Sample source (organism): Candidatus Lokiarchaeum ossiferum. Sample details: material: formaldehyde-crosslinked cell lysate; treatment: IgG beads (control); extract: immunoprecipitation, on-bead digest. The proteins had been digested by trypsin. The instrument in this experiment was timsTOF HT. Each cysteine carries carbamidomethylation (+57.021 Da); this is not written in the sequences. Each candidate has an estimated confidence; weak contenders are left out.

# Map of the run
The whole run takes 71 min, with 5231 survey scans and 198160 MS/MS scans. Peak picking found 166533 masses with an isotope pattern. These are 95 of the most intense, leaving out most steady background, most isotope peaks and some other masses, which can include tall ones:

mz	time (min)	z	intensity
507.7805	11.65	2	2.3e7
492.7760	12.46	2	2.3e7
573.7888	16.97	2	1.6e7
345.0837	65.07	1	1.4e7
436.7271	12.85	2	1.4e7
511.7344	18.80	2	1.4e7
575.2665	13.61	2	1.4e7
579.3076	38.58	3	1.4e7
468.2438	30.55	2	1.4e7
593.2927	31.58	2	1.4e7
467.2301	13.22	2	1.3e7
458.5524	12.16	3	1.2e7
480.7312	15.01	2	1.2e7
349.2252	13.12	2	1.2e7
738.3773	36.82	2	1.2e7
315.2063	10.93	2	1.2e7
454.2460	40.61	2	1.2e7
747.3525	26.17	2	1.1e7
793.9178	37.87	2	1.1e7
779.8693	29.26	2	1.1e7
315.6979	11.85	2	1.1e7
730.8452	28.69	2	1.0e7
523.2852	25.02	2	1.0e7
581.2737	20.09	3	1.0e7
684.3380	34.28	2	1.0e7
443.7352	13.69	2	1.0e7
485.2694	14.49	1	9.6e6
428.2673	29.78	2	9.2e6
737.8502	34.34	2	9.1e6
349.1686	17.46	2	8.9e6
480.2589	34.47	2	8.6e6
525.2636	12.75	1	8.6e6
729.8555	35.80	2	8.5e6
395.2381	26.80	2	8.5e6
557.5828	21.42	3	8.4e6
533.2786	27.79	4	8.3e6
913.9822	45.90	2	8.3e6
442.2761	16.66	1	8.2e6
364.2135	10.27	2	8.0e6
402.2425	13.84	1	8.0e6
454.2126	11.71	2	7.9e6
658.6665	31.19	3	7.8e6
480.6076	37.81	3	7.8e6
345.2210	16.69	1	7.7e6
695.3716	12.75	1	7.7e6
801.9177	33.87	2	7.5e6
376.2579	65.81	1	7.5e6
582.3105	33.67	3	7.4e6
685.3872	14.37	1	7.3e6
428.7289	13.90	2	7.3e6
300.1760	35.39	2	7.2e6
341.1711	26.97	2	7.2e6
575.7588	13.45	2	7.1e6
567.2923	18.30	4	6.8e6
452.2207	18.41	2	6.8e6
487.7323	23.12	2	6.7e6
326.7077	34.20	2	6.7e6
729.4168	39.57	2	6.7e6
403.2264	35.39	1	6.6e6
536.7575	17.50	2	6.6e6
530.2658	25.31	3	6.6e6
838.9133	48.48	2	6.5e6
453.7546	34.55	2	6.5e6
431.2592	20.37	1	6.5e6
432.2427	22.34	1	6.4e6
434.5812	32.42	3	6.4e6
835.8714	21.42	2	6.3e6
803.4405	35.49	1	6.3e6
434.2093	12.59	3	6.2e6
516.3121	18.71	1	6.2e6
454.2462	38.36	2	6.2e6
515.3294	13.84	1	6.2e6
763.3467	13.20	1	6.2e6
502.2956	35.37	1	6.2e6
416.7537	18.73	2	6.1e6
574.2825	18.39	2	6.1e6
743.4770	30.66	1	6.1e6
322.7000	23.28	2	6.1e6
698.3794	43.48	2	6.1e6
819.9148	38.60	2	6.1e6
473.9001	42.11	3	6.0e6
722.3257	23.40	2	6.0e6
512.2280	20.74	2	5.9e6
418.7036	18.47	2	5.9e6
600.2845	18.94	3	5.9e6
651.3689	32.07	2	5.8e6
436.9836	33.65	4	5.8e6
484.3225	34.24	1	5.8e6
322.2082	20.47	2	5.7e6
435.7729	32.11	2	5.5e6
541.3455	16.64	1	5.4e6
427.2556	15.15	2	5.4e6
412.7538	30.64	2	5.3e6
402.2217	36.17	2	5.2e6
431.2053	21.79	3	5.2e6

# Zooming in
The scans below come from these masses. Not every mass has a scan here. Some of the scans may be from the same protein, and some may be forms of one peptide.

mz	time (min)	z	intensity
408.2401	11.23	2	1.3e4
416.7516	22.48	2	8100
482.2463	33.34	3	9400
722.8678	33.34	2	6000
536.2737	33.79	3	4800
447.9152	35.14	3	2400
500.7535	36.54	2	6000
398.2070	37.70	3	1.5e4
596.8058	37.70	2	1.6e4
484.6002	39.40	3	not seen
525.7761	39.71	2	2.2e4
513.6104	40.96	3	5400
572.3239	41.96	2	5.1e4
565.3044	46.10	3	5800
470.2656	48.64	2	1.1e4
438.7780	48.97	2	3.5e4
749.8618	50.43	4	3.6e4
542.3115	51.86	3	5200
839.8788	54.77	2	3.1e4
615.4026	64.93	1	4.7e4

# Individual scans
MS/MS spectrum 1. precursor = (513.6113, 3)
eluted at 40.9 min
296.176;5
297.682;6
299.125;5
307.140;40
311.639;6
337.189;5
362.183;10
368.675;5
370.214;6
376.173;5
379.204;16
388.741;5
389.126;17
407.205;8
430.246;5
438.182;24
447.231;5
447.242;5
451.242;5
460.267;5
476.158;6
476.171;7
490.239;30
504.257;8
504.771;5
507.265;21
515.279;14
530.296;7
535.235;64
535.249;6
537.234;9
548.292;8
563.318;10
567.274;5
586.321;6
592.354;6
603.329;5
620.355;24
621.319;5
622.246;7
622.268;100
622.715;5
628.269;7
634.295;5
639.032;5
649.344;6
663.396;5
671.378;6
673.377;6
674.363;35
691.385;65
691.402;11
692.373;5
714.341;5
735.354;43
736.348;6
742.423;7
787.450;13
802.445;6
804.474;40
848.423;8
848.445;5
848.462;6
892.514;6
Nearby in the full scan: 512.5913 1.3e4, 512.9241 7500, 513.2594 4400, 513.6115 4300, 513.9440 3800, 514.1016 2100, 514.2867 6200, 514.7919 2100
Identified fragments: y(2) (307.14), y(5)++ (311.64), b(6)-H2O++ (337.19), b(3)-NH3 (362.18), b(3) (379.20), y(3) (438.18), y(8)-H2O++ (451.24), b(4)-NH3 (490.24), b(4) (507.27), y(4) (535.24), a(5) (592.35), b(5)-NH3 (603.33), b(5) (620.36), y(5) (622.27), y(11)++ (649.34), a(6) (663.40), b(6)-H2O (673.38), b(6)-NH3 (674.36), b(6) (691.39), y(6) (735.35), b(7)-NH3 (787.45), b(7) (804.47), y(7) (848.45)
Best match: QIHQIALISPMCK
Certainty: 99%
Alternatives: none
Protein: Aspartate carbamoyltransferase regulatory chain (pyrI, A0ABY6HV22)

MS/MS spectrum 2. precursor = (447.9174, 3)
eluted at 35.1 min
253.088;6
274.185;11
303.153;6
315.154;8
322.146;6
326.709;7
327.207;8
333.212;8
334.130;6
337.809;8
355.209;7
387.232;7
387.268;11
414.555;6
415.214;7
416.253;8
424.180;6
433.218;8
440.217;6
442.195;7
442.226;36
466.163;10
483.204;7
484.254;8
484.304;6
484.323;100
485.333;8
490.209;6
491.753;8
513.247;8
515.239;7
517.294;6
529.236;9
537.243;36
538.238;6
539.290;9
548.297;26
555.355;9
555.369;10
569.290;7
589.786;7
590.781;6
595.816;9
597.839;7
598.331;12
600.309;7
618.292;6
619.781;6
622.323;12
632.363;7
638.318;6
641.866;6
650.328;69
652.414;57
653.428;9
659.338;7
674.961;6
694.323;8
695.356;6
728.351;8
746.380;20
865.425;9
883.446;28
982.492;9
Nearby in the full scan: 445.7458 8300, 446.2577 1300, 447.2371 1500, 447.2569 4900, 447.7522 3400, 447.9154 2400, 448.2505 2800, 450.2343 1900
Identified fragments: y(3) (355.21), y(7)-H2O++ (433.22), y(7)++ (442.23), y(8)++ (491.75), int HDYI (529.24), y(9)-H2O++ (539.29), y(9)++ (548.30), y(10)++ (597.84), y(6) (746.38), y(7)-H2O (865.43), y(7) (883.45), y(8) (982.49)
Best match: FVLVHDYIAHK
Certainty: 99%
Alternatives: none
Protein: Glycerol kinase (NEF87_003297, A0ABY6HU08)

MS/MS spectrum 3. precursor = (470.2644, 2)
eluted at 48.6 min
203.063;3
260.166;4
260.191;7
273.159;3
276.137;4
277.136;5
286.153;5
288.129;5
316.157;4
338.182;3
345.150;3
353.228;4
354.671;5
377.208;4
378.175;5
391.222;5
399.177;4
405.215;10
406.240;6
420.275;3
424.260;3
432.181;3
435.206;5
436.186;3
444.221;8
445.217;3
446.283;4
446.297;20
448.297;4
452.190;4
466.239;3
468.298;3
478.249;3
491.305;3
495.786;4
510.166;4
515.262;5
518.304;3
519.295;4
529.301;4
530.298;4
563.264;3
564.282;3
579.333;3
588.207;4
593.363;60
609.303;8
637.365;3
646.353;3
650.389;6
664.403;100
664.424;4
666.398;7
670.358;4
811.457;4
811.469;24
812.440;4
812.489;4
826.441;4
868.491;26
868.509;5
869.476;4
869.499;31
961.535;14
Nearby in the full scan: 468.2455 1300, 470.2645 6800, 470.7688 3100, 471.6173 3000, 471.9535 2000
Identified fragments: b(3) (276.14), int AFSV (405.22), y(7)++ (406.24), y(4) (446.30), b(6)-H2O (563.26), y(5) (593.36), y(6) (664.40), y(7) (811.47), y(8) (868.49)
Best match: AGFAFSVLK
Certainty: 99%
Alternatives: none
Protein: Aspartate carbamoyltransferase regulatory chain (pyrI, A0ABY6HV22)

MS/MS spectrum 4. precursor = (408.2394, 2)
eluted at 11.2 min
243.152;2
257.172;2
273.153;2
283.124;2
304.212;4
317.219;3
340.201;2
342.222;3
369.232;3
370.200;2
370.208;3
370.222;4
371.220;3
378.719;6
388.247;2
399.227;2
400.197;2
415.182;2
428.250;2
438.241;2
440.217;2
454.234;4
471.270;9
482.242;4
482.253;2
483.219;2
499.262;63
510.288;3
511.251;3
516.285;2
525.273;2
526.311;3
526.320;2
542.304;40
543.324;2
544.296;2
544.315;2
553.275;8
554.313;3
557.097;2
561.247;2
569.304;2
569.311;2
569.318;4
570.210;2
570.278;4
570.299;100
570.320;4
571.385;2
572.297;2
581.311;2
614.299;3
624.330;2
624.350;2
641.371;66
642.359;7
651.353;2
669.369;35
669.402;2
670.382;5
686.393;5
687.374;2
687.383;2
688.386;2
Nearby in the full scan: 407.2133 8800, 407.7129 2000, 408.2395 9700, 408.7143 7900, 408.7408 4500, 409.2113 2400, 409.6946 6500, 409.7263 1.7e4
Identified fragments: y(3) (317.22), a(3) (342.22), b(3) (370.22), int VEAV (399.23), y(4)-H2O (428.25), a(4) (471.27), b(4)-NH3 (482.24), b(4) (499.26), a(5) (542.30), b(5)-NH3 (553.28), b(5) (570.30), a(6) (641.37), b(6)-H2O (651.35), b(6) (669.37)
Best match: RNVEAVK
Certainty: 60%
Alternatives: none
Protein: Probable chemoreceptor glutamine deamidase CheD (cheD, A0ABY6HMF4), if the peptide is right

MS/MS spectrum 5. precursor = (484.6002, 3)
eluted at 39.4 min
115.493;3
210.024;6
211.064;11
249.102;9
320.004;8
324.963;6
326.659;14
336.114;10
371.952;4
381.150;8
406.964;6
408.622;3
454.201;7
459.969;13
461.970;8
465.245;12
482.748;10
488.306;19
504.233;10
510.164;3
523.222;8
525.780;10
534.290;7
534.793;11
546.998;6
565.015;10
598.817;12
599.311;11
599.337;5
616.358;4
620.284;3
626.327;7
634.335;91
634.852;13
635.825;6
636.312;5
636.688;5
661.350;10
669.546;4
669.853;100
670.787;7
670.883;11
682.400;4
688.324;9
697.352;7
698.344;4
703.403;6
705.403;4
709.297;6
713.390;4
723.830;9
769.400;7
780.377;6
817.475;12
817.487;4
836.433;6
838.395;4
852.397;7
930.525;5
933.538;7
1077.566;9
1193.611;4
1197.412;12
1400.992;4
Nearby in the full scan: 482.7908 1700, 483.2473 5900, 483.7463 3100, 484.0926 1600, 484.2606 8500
Identified fragments: int EHN (381.15), b(9)++ (482.75), y(4) (488.31), y(9)-NH3++ (525.78), y(9)++ (534.29), y(10)++ (598.82), y(5)-NH3 (599.34), y(5) (616.36), y(11)++ (634.34), b(6) (636.31), y(12)-NH3++ (661.35), y(12)++ (669.85), y(6) (703.40), b(8) (836.43), y(8) (930.53), b(10) (1077.57)
Best match: IAAEHNLSQLLDK
Certainty: 99%
Alternatives: none
Protein: MalT-like TPR region domain-containing protein (NEF87_000465, A0ABY6HL99)

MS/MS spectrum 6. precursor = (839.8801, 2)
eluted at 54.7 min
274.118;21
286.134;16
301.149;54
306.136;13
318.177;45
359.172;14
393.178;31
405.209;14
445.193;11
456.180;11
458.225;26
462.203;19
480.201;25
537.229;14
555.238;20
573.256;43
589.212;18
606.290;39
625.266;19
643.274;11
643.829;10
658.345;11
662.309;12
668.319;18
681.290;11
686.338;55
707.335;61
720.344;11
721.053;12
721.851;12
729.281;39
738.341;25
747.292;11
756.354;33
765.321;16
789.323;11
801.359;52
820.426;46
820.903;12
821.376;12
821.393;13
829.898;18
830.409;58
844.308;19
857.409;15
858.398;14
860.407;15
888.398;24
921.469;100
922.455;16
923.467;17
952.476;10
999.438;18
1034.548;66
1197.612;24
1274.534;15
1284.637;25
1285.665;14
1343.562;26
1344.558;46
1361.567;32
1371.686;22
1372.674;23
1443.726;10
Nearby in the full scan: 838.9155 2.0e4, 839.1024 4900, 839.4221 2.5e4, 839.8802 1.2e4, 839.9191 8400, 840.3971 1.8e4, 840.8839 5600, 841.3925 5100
Identified fragments: b(3) (286.13), y(2) (318.18), y(3) (405.21), int TDLD (445.19), b(5) (458.23), b(6)-H2O (555.24), b(6) (573.26), y(5) (662.31), b(7)-H2O (668.32), b(7) (686.34), b(8) (801.36), b(9) (888.40), b(10)-H2O (999.44), b(12) (1274.53), b(13)-H2O (1343.56), b(13)-NH3 (1344.56), b(13) (1361.57)
Best match: GIDATDLDSEQESWL
Certainty: 99%
Alternatives: none
Protein: Response regulator (NEF87_001210, A0ABY6HN35)

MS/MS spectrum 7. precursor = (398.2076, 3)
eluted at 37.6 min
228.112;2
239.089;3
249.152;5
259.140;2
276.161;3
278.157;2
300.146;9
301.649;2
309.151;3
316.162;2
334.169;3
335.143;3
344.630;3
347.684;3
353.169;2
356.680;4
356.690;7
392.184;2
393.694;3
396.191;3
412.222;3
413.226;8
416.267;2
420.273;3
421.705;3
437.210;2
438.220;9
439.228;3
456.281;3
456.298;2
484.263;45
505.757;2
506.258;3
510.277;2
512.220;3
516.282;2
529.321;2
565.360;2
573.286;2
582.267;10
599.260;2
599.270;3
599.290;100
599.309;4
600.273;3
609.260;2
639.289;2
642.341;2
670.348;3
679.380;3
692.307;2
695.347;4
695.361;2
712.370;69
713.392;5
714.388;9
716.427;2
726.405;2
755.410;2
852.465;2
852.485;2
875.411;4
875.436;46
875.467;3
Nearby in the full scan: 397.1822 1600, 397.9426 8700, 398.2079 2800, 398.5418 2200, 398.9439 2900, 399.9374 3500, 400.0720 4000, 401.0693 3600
Identified fragments: y(2)-NH3 (259.14), y(5)++ (300.15), y(6)-H2O++ (347.68), y(6)++ (356.69), int YID (392.18), y(3) (413.23), y(7)++ (438.22), y(4) (484.26), y(5)-NH3 (582.27), y(5) (599.29), y(6)-NH3 (695.35), y(6) (712.37), y(7) (875.44)
Best match: FGIYIDAHTR
Certainty: 99%
Alternatives: none
Protein: Response regulator (NEF87_001210, A0ABY6HN35)

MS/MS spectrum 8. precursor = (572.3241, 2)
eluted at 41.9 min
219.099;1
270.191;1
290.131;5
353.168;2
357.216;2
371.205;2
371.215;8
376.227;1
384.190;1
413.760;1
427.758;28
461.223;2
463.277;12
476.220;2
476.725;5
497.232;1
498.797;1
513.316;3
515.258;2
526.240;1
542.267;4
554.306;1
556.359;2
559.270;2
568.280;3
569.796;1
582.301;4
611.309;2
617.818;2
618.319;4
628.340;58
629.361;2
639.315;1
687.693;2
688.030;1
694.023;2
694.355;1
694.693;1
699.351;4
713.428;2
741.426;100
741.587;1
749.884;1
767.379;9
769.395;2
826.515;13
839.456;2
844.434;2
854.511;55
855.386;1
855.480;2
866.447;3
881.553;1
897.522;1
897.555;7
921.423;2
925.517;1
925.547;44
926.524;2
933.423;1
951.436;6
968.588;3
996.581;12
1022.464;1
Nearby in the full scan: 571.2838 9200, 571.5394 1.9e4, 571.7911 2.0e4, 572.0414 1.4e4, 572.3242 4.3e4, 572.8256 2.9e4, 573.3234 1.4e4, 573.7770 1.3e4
Identified fragments: y(2) (219.10), b(2) (270.19), y(3) (290.13), int LTAA (357.22), b(7)++ (371.22), b(8)++ (427.76), b(9)++ (463.28), b(10)++ (498.80), b(5) (513.32), b(6)-NH3 (611.31), b(6) (628.34), a(7) (713.43), b(7) (741.43), a(8) (826.52), b(8) (854.51), a(9) (897.56), b(9) (925.55), a(10) (968.59), b(10) (996.58)
Best match: RLTAADIIAAE
Certainty: 99%
Alternatives: none
Protein: Transcription factor CBF/NF-Y/archaeal histone domain-containing protein (NEF87_002845, A0ABY6HSR9)

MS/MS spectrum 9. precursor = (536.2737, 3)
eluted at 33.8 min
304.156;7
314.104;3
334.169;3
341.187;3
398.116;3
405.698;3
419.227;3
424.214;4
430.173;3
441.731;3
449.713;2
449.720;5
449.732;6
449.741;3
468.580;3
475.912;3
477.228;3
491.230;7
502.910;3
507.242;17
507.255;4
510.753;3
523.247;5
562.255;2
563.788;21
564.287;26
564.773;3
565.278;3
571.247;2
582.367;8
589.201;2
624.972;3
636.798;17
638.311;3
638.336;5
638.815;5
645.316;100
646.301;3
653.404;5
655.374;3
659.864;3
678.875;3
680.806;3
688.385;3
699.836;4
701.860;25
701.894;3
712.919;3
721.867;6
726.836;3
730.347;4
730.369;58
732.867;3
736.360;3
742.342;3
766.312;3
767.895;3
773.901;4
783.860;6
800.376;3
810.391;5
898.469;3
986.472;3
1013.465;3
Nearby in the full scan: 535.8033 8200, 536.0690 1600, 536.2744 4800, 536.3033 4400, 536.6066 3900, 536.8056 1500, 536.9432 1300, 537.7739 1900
Compared with scan 7, the neutral mass is about 414.20 Da heavier. Shifted by that mass, divided by the ion's charge: scan 7's y(5) to 1013.47 (y(8) here), y(5)++ to 507.24 (y(8)++ here), y(6)++ to 563.79 (y(9)++ here), y(7)++ to 645.32 (y(10)++ here).
Identified fragments: y(2) (304.16), y(6)-NH3++ (405.70), y(7)++ (449.73), y(8)++ (507.24), y(9)++ (563.79), y(9)++ isotope (564.29), y(10)-NH3++ (636.80), y(10)++ (645.32), y(11)++ (701.86), y(12)-NH3++ (721.87), y(12)++ (730.37), y(6)-NH3 (810.39), y(8) (1013.47)
Best match: FGIYIDAHTREER
Certainty: 99%
Alternatives: none
Protein: Response regulator (NEF87_001210, A0ABY6HN35)

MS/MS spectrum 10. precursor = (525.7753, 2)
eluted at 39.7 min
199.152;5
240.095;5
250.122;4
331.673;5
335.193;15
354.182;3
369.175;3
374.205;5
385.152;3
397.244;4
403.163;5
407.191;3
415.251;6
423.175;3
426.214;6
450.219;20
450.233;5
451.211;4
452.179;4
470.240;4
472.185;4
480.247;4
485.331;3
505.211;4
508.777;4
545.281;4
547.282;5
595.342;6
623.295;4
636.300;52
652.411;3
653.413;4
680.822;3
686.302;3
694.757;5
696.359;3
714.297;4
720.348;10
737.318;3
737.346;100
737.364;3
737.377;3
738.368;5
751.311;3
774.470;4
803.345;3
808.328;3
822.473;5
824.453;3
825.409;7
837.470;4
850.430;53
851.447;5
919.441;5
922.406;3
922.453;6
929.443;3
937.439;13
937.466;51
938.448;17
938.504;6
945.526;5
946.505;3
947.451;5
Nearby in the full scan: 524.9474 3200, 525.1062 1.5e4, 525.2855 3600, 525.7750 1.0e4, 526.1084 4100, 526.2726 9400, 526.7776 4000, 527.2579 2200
Identified fragments: y(3) (335.19), y(6)++ (369.18), int TWD-H2O (385.15), b(4)-H2O (397.24), int TWD (403.16), b(4) (415.25), y(4) (450.22), y(5) (636.30), y(6) (737.35), y(7) (850.43), y(8)-H2O (919.44), y(8) (937.47)
Best match: ISITWDTSK
Certainty: 75%
Alternatives: none

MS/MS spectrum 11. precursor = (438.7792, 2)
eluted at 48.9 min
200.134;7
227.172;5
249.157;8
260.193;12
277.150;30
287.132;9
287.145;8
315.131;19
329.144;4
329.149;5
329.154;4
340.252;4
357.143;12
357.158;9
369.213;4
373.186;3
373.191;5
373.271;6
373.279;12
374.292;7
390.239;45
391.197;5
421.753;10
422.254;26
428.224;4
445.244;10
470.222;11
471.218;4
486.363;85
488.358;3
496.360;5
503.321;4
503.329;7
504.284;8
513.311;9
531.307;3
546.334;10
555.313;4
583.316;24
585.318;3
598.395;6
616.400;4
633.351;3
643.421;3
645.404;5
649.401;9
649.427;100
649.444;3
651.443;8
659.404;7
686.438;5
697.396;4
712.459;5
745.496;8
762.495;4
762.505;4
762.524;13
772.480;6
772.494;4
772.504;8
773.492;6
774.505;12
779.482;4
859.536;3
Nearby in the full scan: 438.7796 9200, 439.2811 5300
Identified fragments: y(2) (260.19), b(3)-H2O (373.19), y(3) (373.28), int LYL (390.24), b(3) (391.20), y(4) (486.36), int LYLL (503.32), b(4) (504.28), y(5) (649.43), y(6)-NH3 (745.50), y(6) (762.51)
Best match: NLYLLLK
Certainty: 95%
Alternatives: none
Protein: Response regulator (NEF87_001210, A0ABY6HN35)

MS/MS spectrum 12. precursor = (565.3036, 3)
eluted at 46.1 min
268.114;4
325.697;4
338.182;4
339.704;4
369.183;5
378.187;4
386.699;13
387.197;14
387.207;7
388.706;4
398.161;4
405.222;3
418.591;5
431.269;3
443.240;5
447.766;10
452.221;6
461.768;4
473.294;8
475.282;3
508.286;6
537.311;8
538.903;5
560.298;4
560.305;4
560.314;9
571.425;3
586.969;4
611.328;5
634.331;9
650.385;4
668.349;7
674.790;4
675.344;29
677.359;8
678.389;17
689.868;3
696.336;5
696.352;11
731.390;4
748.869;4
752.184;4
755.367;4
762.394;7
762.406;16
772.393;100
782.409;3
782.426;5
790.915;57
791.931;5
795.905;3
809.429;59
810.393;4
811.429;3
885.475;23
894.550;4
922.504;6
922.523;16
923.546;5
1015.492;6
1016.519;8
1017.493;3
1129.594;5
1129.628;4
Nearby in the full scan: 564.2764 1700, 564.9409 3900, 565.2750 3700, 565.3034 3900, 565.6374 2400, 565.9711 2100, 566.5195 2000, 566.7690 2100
Identified fragments: int LSH (338.18), b(7)++ (339.70), y(7)-NH3++ (378.19), y(7)++ (386.70), b(8)++ (405.22), y(8)++ (443.24), b(9)++ (461.77), y(5) (560.31), b(12)++ (611.33), b(13)++ (668.35), y(6) (675.34), y(12)++ (677.36), b(7) (678.39), y(7)-NH3 (755.37), y(14)++ (762.41), y(7) (772.39), y(15)-NH3++ (782.41), y(15)++ (790.92), b(8) (809.43), y(8) (885.48), b(9) (922.52), y(9) (1016.52), y(10) (1129.59)
Best match: IGGLSHIMLPDSNAIR
Certainty: 99%
Alternatives: none
Protein: Probable chemoreceptor glutamine deamidase CheD (cheD, A0ABY6HMF4)

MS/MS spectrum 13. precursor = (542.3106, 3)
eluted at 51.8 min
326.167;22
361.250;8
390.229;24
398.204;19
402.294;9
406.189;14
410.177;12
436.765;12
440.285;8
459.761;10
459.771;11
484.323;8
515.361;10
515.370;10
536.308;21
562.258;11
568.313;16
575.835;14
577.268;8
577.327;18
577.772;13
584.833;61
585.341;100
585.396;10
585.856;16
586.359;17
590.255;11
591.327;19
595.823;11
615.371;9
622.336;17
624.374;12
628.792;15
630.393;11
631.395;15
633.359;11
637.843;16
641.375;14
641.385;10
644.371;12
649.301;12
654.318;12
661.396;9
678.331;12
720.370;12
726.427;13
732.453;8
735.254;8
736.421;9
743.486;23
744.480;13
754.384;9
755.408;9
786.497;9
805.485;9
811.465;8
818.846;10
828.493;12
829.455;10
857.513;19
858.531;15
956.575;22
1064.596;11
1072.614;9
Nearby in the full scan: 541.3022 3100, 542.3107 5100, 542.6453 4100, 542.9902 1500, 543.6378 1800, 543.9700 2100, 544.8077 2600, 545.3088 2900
Identified fragments: b(3)-H2O (326.17), y(4) (515.37), y(9)++ (536.31), y(10)-H2O++ (575.84), y(10)++ (584.83), y(5) (630.39), y(11)++ (641.39), y(6) (743.49), y(7) (857.51), y(8) (956.58)
Best match: EITLPDVNIDLVRK
Certainty: 99%
Alternatives: none
Protein: Trehalose/maltose import ATP-binding protein MalK (NEF87_002474, A0ABY6HUG6)

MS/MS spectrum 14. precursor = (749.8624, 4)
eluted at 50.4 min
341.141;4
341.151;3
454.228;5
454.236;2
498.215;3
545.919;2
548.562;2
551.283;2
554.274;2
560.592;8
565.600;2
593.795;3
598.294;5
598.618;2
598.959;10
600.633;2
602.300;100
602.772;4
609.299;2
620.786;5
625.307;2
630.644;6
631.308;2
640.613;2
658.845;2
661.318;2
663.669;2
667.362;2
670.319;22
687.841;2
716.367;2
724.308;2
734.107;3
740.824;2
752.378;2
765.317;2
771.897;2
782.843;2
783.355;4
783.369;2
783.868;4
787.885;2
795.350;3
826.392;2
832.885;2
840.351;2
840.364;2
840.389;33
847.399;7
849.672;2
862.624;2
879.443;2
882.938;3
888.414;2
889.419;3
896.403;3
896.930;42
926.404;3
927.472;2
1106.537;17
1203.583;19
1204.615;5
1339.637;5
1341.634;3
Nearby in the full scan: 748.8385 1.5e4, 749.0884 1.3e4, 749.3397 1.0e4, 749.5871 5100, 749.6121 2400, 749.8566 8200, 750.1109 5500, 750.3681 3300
Identified fragments: b(4) (498.22), y(11)-NH3++ (593.80), y(11)++ (602.30), y(5) (609.30), b(11)++ (620.79), y(12)++ (658.85), y(6) (724.31), y(7) (795.35), y(8) (896.40), b(8) (926.40), y(10) (1106.54), y(11) (1203.58)
Best match: SHCIAEVEKDAIPETLPPLTADFAEDK
Certainty: 40%
Alternatives: none

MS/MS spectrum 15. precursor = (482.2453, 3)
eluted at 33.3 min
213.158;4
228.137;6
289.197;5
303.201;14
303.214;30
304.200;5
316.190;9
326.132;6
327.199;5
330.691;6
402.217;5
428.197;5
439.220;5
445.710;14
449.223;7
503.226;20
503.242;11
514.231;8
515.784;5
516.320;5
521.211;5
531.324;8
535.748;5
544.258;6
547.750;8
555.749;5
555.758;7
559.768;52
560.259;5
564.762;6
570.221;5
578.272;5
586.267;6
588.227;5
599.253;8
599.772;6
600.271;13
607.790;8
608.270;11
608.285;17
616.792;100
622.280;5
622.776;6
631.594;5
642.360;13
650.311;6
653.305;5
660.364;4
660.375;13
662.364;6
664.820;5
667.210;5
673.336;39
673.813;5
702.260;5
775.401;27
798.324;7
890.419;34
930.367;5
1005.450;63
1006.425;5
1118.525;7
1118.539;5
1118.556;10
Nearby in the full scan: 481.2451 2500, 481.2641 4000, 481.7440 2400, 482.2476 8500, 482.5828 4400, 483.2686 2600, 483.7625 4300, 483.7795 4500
Identified fragments: b(2) (213.16), y(2) (303.21), b(3) (327.20), y(5)++ (330.69), y(7)++ (445.71), y(11)+++ (449.22), y(8)++ (503.23), y(4) (531.32), y(9)++ (559.77), y(10)-H2O++ (607.79), y(10)-NH3++ (608.29), y(10)++ (616.79), y(5)-H2O (642.36), b(6)-NH3 (653.31), y(5) (660.36), y(11)-NH3++ (664.82), y(11)++ (673.34), y(6) (775.40), y(7) (890.42), y(8) (1005.45), y(9) (1118.54)
Best match: VLNLDDDEIDKR
Certainty: 99%
Alternatives: none
Protein: Trehalose/maltose import ATP-binding protein MalK (NEF87_002474, A0ABY6HUG6)

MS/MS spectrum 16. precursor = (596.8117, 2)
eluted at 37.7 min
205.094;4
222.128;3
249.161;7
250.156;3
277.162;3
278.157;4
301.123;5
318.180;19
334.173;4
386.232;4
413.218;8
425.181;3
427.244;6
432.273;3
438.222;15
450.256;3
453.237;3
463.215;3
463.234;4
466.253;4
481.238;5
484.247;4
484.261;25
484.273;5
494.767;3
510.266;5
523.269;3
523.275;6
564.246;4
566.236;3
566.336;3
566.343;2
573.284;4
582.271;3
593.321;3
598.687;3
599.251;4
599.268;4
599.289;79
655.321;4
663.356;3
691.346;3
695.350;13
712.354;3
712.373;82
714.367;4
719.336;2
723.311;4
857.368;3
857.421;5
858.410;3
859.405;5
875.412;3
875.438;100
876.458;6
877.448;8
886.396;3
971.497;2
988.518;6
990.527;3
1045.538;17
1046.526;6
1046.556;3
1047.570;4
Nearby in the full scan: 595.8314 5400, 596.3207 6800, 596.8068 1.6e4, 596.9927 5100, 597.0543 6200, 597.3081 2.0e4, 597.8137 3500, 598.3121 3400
Same neutral mass as scan 7, at another charge and at about the same time. Shared peaks include that scan's y(3), y(4), y(5), y(6), y(7) and y(7)++.
Identified fragments: b(2) (205.09), b(3) (318.18), int GIY (334.17), y(3) (413.22), y(7)++ (438.22), int YIDA (463.22), b(4)-H2O (463.23), y(4)-H2O (466.25), b(4) (481.24), y(4) (484.26), y(8)++ (494.77), y(9)++ (523.28), y(5)-NH3 (582.27), y(5) (599.29), b(6)-H2O (691.35), y(6)-NH3 (695.35), y(6) (712.37), y(7)-H2O (857.42), y(7)-NH3 (858.41), y(7) (875.44), y(8)-NH3 (971.50), y(8) (988.52), y(9) (1045.54)
Best match: FGIYIDAHTR
Certainty: 99%
Alternatives: none
Protein: Response regulator (NEF87_001210, A0ABY6HN35)

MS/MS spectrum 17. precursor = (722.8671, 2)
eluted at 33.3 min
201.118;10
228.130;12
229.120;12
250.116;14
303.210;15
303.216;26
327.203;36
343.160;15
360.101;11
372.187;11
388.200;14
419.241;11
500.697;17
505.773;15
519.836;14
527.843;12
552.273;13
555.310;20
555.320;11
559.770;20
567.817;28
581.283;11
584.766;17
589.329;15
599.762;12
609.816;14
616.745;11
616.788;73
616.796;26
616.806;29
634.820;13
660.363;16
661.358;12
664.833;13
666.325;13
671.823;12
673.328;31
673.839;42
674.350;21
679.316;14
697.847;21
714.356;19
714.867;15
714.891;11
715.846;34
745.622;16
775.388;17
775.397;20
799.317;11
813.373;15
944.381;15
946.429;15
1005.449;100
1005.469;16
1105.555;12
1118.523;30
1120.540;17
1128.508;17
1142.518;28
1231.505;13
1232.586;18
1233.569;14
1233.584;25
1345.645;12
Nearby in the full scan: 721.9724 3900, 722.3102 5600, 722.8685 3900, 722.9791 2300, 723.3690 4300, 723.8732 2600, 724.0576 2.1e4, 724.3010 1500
The same neutral mass as scan 15, at another charge and at about the same time. Shared peaks include that scan's y(2), y(5), y(6), y(8), y(9), y(9)++, y(10)++ and y(11)++.
Identified fragments: y(2) (303.22), b(3) (327.20), int NLD (343.16), int DDE (360.10), y(6)++ (388.20), b(5) (555.31), y(9)++ (559.77), y(10)++ (616.79), y(5) (660.36), y(11)-NH3++ (664.83), y(11)++ (673.33), precursor-NH3++ (714.36), y(6) (775.40), y(8) (1005.45), y(9) (1118.52), b(10) (1142.52), y(10) (1232.59), y(10) isotope (1233.58), y(11) (1345.65)
Best match: VLNLDDDEIDKR
Certainty: 99%
Alternatives: none
Protein: Trehalose/maltose import ATP-binding protein MalK (NEF87_002474, A0ABY6HUG6)

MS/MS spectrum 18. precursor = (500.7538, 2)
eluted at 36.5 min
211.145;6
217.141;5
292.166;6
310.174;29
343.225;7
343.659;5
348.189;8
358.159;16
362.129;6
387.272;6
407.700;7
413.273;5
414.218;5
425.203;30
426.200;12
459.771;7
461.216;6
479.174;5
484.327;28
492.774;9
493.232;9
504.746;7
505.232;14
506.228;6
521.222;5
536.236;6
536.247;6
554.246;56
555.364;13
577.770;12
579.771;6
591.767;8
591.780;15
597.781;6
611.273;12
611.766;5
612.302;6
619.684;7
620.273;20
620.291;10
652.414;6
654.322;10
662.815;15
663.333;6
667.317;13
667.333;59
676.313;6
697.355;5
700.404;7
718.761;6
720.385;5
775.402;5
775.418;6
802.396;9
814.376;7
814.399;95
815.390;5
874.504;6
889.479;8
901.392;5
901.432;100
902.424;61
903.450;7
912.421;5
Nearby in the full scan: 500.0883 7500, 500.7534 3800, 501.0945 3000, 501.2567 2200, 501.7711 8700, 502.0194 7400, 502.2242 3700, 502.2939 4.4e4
Identified fragments: y(2)-H2O (292.17), y(2) (310.17), int IED (358.16), y(6)++ (407.70), y(3) (425.20), int FIED (505.23), int IEDY (521.22), y(4)-H2O (536.24), y(4) (554.25), y(5) (667.33), y(6) (814.40), y(7) (901.43)
Best match: VSFIEDYK
Certainty: 99%
Alternatives: none
Protein: Aspartate carbamoyltransferase regulatory chain (pyrI, A0ABY6HV22)

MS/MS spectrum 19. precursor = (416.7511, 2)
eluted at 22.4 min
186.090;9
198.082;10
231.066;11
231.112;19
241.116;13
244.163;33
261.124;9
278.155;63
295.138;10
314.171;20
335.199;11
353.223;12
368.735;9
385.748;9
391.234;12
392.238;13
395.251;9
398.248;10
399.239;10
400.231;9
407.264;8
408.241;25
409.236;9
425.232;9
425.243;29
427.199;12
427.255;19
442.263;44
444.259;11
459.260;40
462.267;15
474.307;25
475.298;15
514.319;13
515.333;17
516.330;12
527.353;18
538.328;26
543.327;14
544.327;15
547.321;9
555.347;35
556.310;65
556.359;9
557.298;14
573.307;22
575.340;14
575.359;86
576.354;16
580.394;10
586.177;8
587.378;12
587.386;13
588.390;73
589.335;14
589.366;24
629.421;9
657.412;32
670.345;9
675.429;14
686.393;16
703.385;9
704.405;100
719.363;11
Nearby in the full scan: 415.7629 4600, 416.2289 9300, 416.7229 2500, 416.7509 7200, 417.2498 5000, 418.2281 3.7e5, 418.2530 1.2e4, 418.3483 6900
Identified fragments: b(2)-NH3 (241.12), y(2)-NH3 (261.12), y(2) (278.16), int EIA (314.17), b(3)-H2O (353.22), y(3) (391.23), precursor-NH3++ (408.24), b(4)-NH3 (425.24), int EIAI (427.26), b(4) (442.26), y(4) (462.27), a(5) (527.35), b(5)-NH3 (538.33), b(5) (555.35), y(5) (575.36), b(6) (686.39), y(6) (704.41)
Best match: KEIAIMK
Certainty: 98%
Alternatives: none
Protein: Response regulator (NEF87_001210, A0ABY6HN35)

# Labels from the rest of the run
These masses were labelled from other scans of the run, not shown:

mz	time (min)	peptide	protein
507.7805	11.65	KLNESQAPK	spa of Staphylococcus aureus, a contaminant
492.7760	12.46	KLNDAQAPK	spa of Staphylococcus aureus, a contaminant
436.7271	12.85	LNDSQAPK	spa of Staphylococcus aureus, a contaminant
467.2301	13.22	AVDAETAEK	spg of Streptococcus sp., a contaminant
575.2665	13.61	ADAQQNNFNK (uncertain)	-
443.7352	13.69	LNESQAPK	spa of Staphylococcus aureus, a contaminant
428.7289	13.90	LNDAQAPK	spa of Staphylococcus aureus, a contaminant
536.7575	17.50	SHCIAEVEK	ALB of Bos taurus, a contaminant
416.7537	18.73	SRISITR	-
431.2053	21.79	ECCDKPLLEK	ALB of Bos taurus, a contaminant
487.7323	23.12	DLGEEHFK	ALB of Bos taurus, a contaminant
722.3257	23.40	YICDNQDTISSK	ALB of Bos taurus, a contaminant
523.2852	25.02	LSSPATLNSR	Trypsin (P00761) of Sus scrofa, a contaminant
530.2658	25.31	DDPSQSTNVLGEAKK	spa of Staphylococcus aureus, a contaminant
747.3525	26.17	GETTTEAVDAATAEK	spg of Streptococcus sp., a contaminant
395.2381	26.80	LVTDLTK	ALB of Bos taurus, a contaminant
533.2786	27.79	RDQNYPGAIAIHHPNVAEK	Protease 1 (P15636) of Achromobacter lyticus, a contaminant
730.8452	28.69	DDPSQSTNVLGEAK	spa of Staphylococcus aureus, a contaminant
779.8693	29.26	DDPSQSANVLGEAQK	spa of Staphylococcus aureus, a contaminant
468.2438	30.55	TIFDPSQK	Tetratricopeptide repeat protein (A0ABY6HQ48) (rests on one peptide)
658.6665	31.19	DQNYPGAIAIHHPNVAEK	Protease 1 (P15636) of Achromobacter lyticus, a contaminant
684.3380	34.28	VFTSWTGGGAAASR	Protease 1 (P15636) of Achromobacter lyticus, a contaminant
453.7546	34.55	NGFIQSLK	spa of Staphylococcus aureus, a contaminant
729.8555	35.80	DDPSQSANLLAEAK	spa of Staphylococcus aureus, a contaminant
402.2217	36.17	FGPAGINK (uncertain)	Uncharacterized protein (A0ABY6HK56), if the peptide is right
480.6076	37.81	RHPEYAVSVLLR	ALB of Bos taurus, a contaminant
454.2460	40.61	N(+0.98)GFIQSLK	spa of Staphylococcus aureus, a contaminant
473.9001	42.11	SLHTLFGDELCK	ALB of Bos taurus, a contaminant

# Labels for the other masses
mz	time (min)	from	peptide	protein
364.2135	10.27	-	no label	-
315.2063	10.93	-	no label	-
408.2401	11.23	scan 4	RNVEAVK (uncertain)	cheD, if the peptide is right
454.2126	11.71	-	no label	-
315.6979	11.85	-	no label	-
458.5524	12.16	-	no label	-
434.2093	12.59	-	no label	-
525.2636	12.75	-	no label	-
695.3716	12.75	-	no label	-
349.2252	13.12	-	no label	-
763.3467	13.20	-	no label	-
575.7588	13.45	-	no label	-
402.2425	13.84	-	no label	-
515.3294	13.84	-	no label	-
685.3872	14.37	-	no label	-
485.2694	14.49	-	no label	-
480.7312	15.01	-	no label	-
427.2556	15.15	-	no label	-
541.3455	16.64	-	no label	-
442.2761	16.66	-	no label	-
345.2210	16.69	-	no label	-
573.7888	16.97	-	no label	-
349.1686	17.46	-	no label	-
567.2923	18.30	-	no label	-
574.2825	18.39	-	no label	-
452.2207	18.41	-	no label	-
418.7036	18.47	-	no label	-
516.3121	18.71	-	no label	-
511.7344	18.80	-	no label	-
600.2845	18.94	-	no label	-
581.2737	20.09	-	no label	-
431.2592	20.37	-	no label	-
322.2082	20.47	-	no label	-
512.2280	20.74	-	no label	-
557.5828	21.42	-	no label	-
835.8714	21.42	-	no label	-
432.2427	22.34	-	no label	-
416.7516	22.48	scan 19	KEIAIMK	Response regulator (A0ABY6HN35)
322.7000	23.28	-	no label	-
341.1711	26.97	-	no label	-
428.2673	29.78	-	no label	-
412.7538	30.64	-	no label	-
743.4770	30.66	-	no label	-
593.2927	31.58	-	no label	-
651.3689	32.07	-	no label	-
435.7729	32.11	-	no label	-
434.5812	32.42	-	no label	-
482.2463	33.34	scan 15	VLNLDDDEIDKR	Trehalose/maltose import ATP-binding protein MalK (A0ABY6HUG6)
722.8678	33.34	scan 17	VLNLDDDEIDKR	Trehalose/maltose import ATP-binding protein MalK (A0ABY6HUG6)
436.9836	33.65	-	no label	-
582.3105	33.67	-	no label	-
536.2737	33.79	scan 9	FGIYIDAHTREER	Response regulator (A0ABY6HN35)
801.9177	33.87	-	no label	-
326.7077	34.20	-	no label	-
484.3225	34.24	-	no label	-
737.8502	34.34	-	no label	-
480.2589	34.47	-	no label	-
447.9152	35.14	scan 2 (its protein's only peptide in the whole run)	FVLVHDYIAHK	Glycerol kinase (A0ABY6HU08) (rests on one peptide)
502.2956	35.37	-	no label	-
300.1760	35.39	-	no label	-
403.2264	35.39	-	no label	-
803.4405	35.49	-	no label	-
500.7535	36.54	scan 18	VSFIEDYK	pyrI
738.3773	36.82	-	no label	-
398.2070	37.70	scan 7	FGIYIDAHTR	Response regulator (A0ABY6HN35)
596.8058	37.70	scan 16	FGIYIDAHTR	Response regulator (A0ABY6HN35)
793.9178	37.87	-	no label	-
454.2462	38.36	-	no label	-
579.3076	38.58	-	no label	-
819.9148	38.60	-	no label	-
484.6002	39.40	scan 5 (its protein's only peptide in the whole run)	IAAEHNLSQLLDK	MalT-like TPR region domain-containing protein (A0ABY6HL99) (rests on one peptide)
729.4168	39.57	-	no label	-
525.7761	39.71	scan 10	ISITWDTSK (uncertain)	-
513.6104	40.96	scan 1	QIHQIALISPMCK	pyrI
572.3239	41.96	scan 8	RLTAADIIAAE	Transcription factor CBF/NF-Y/archaeal histone domain-containing protein (A0ABY6HSR9)
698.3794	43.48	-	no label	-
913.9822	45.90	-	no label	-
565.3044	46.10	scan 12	IGGLSHIMLPDSNAIR	cheD
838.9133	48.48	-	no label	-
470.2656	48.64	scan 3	AGFAFSVLK	pyrI
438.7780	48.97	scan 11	NLYLLLK	Response regulator (A0ABY6HN35)
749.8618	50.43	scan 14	SHCIAEVEKDAIPETLPPLTADFAEDK (only a guess)	-
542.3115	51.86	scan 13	EITLPDVNIDLVRK	Trehalose/maltose import ATP-binding protein MalK (A0ABY6HUG6)
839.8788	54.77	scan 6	GIDATDLDSEQESWL	Response regulator (A0ABY6HN35)
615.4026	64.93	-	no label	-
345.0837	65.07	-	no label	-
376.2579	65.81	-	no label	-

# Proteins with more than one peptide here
- Scans 1, 3 and 18: 3 peptides of Aspartate carbamoyltransferase regulatory chain (pyrI, A0ABY6HV22). These scans cover residues 29-37 and 79-99 of its 166 residues.
- Scans 6, 7, 9, 11, 16 and 19: 5 peptides of Response regulator (NEF87_001210, A0ABY6HN35). These scans cover residues 95-107 and 124-152 of its 152 residues.
- Scans 13, 15 and 17: 2 peptides of Trehalose/maltose import ATP-binding protein MalK (NEF87_002474, A0ABY6HUG6). These scans cover residues 82-95 and 123-134 of its 262 residues.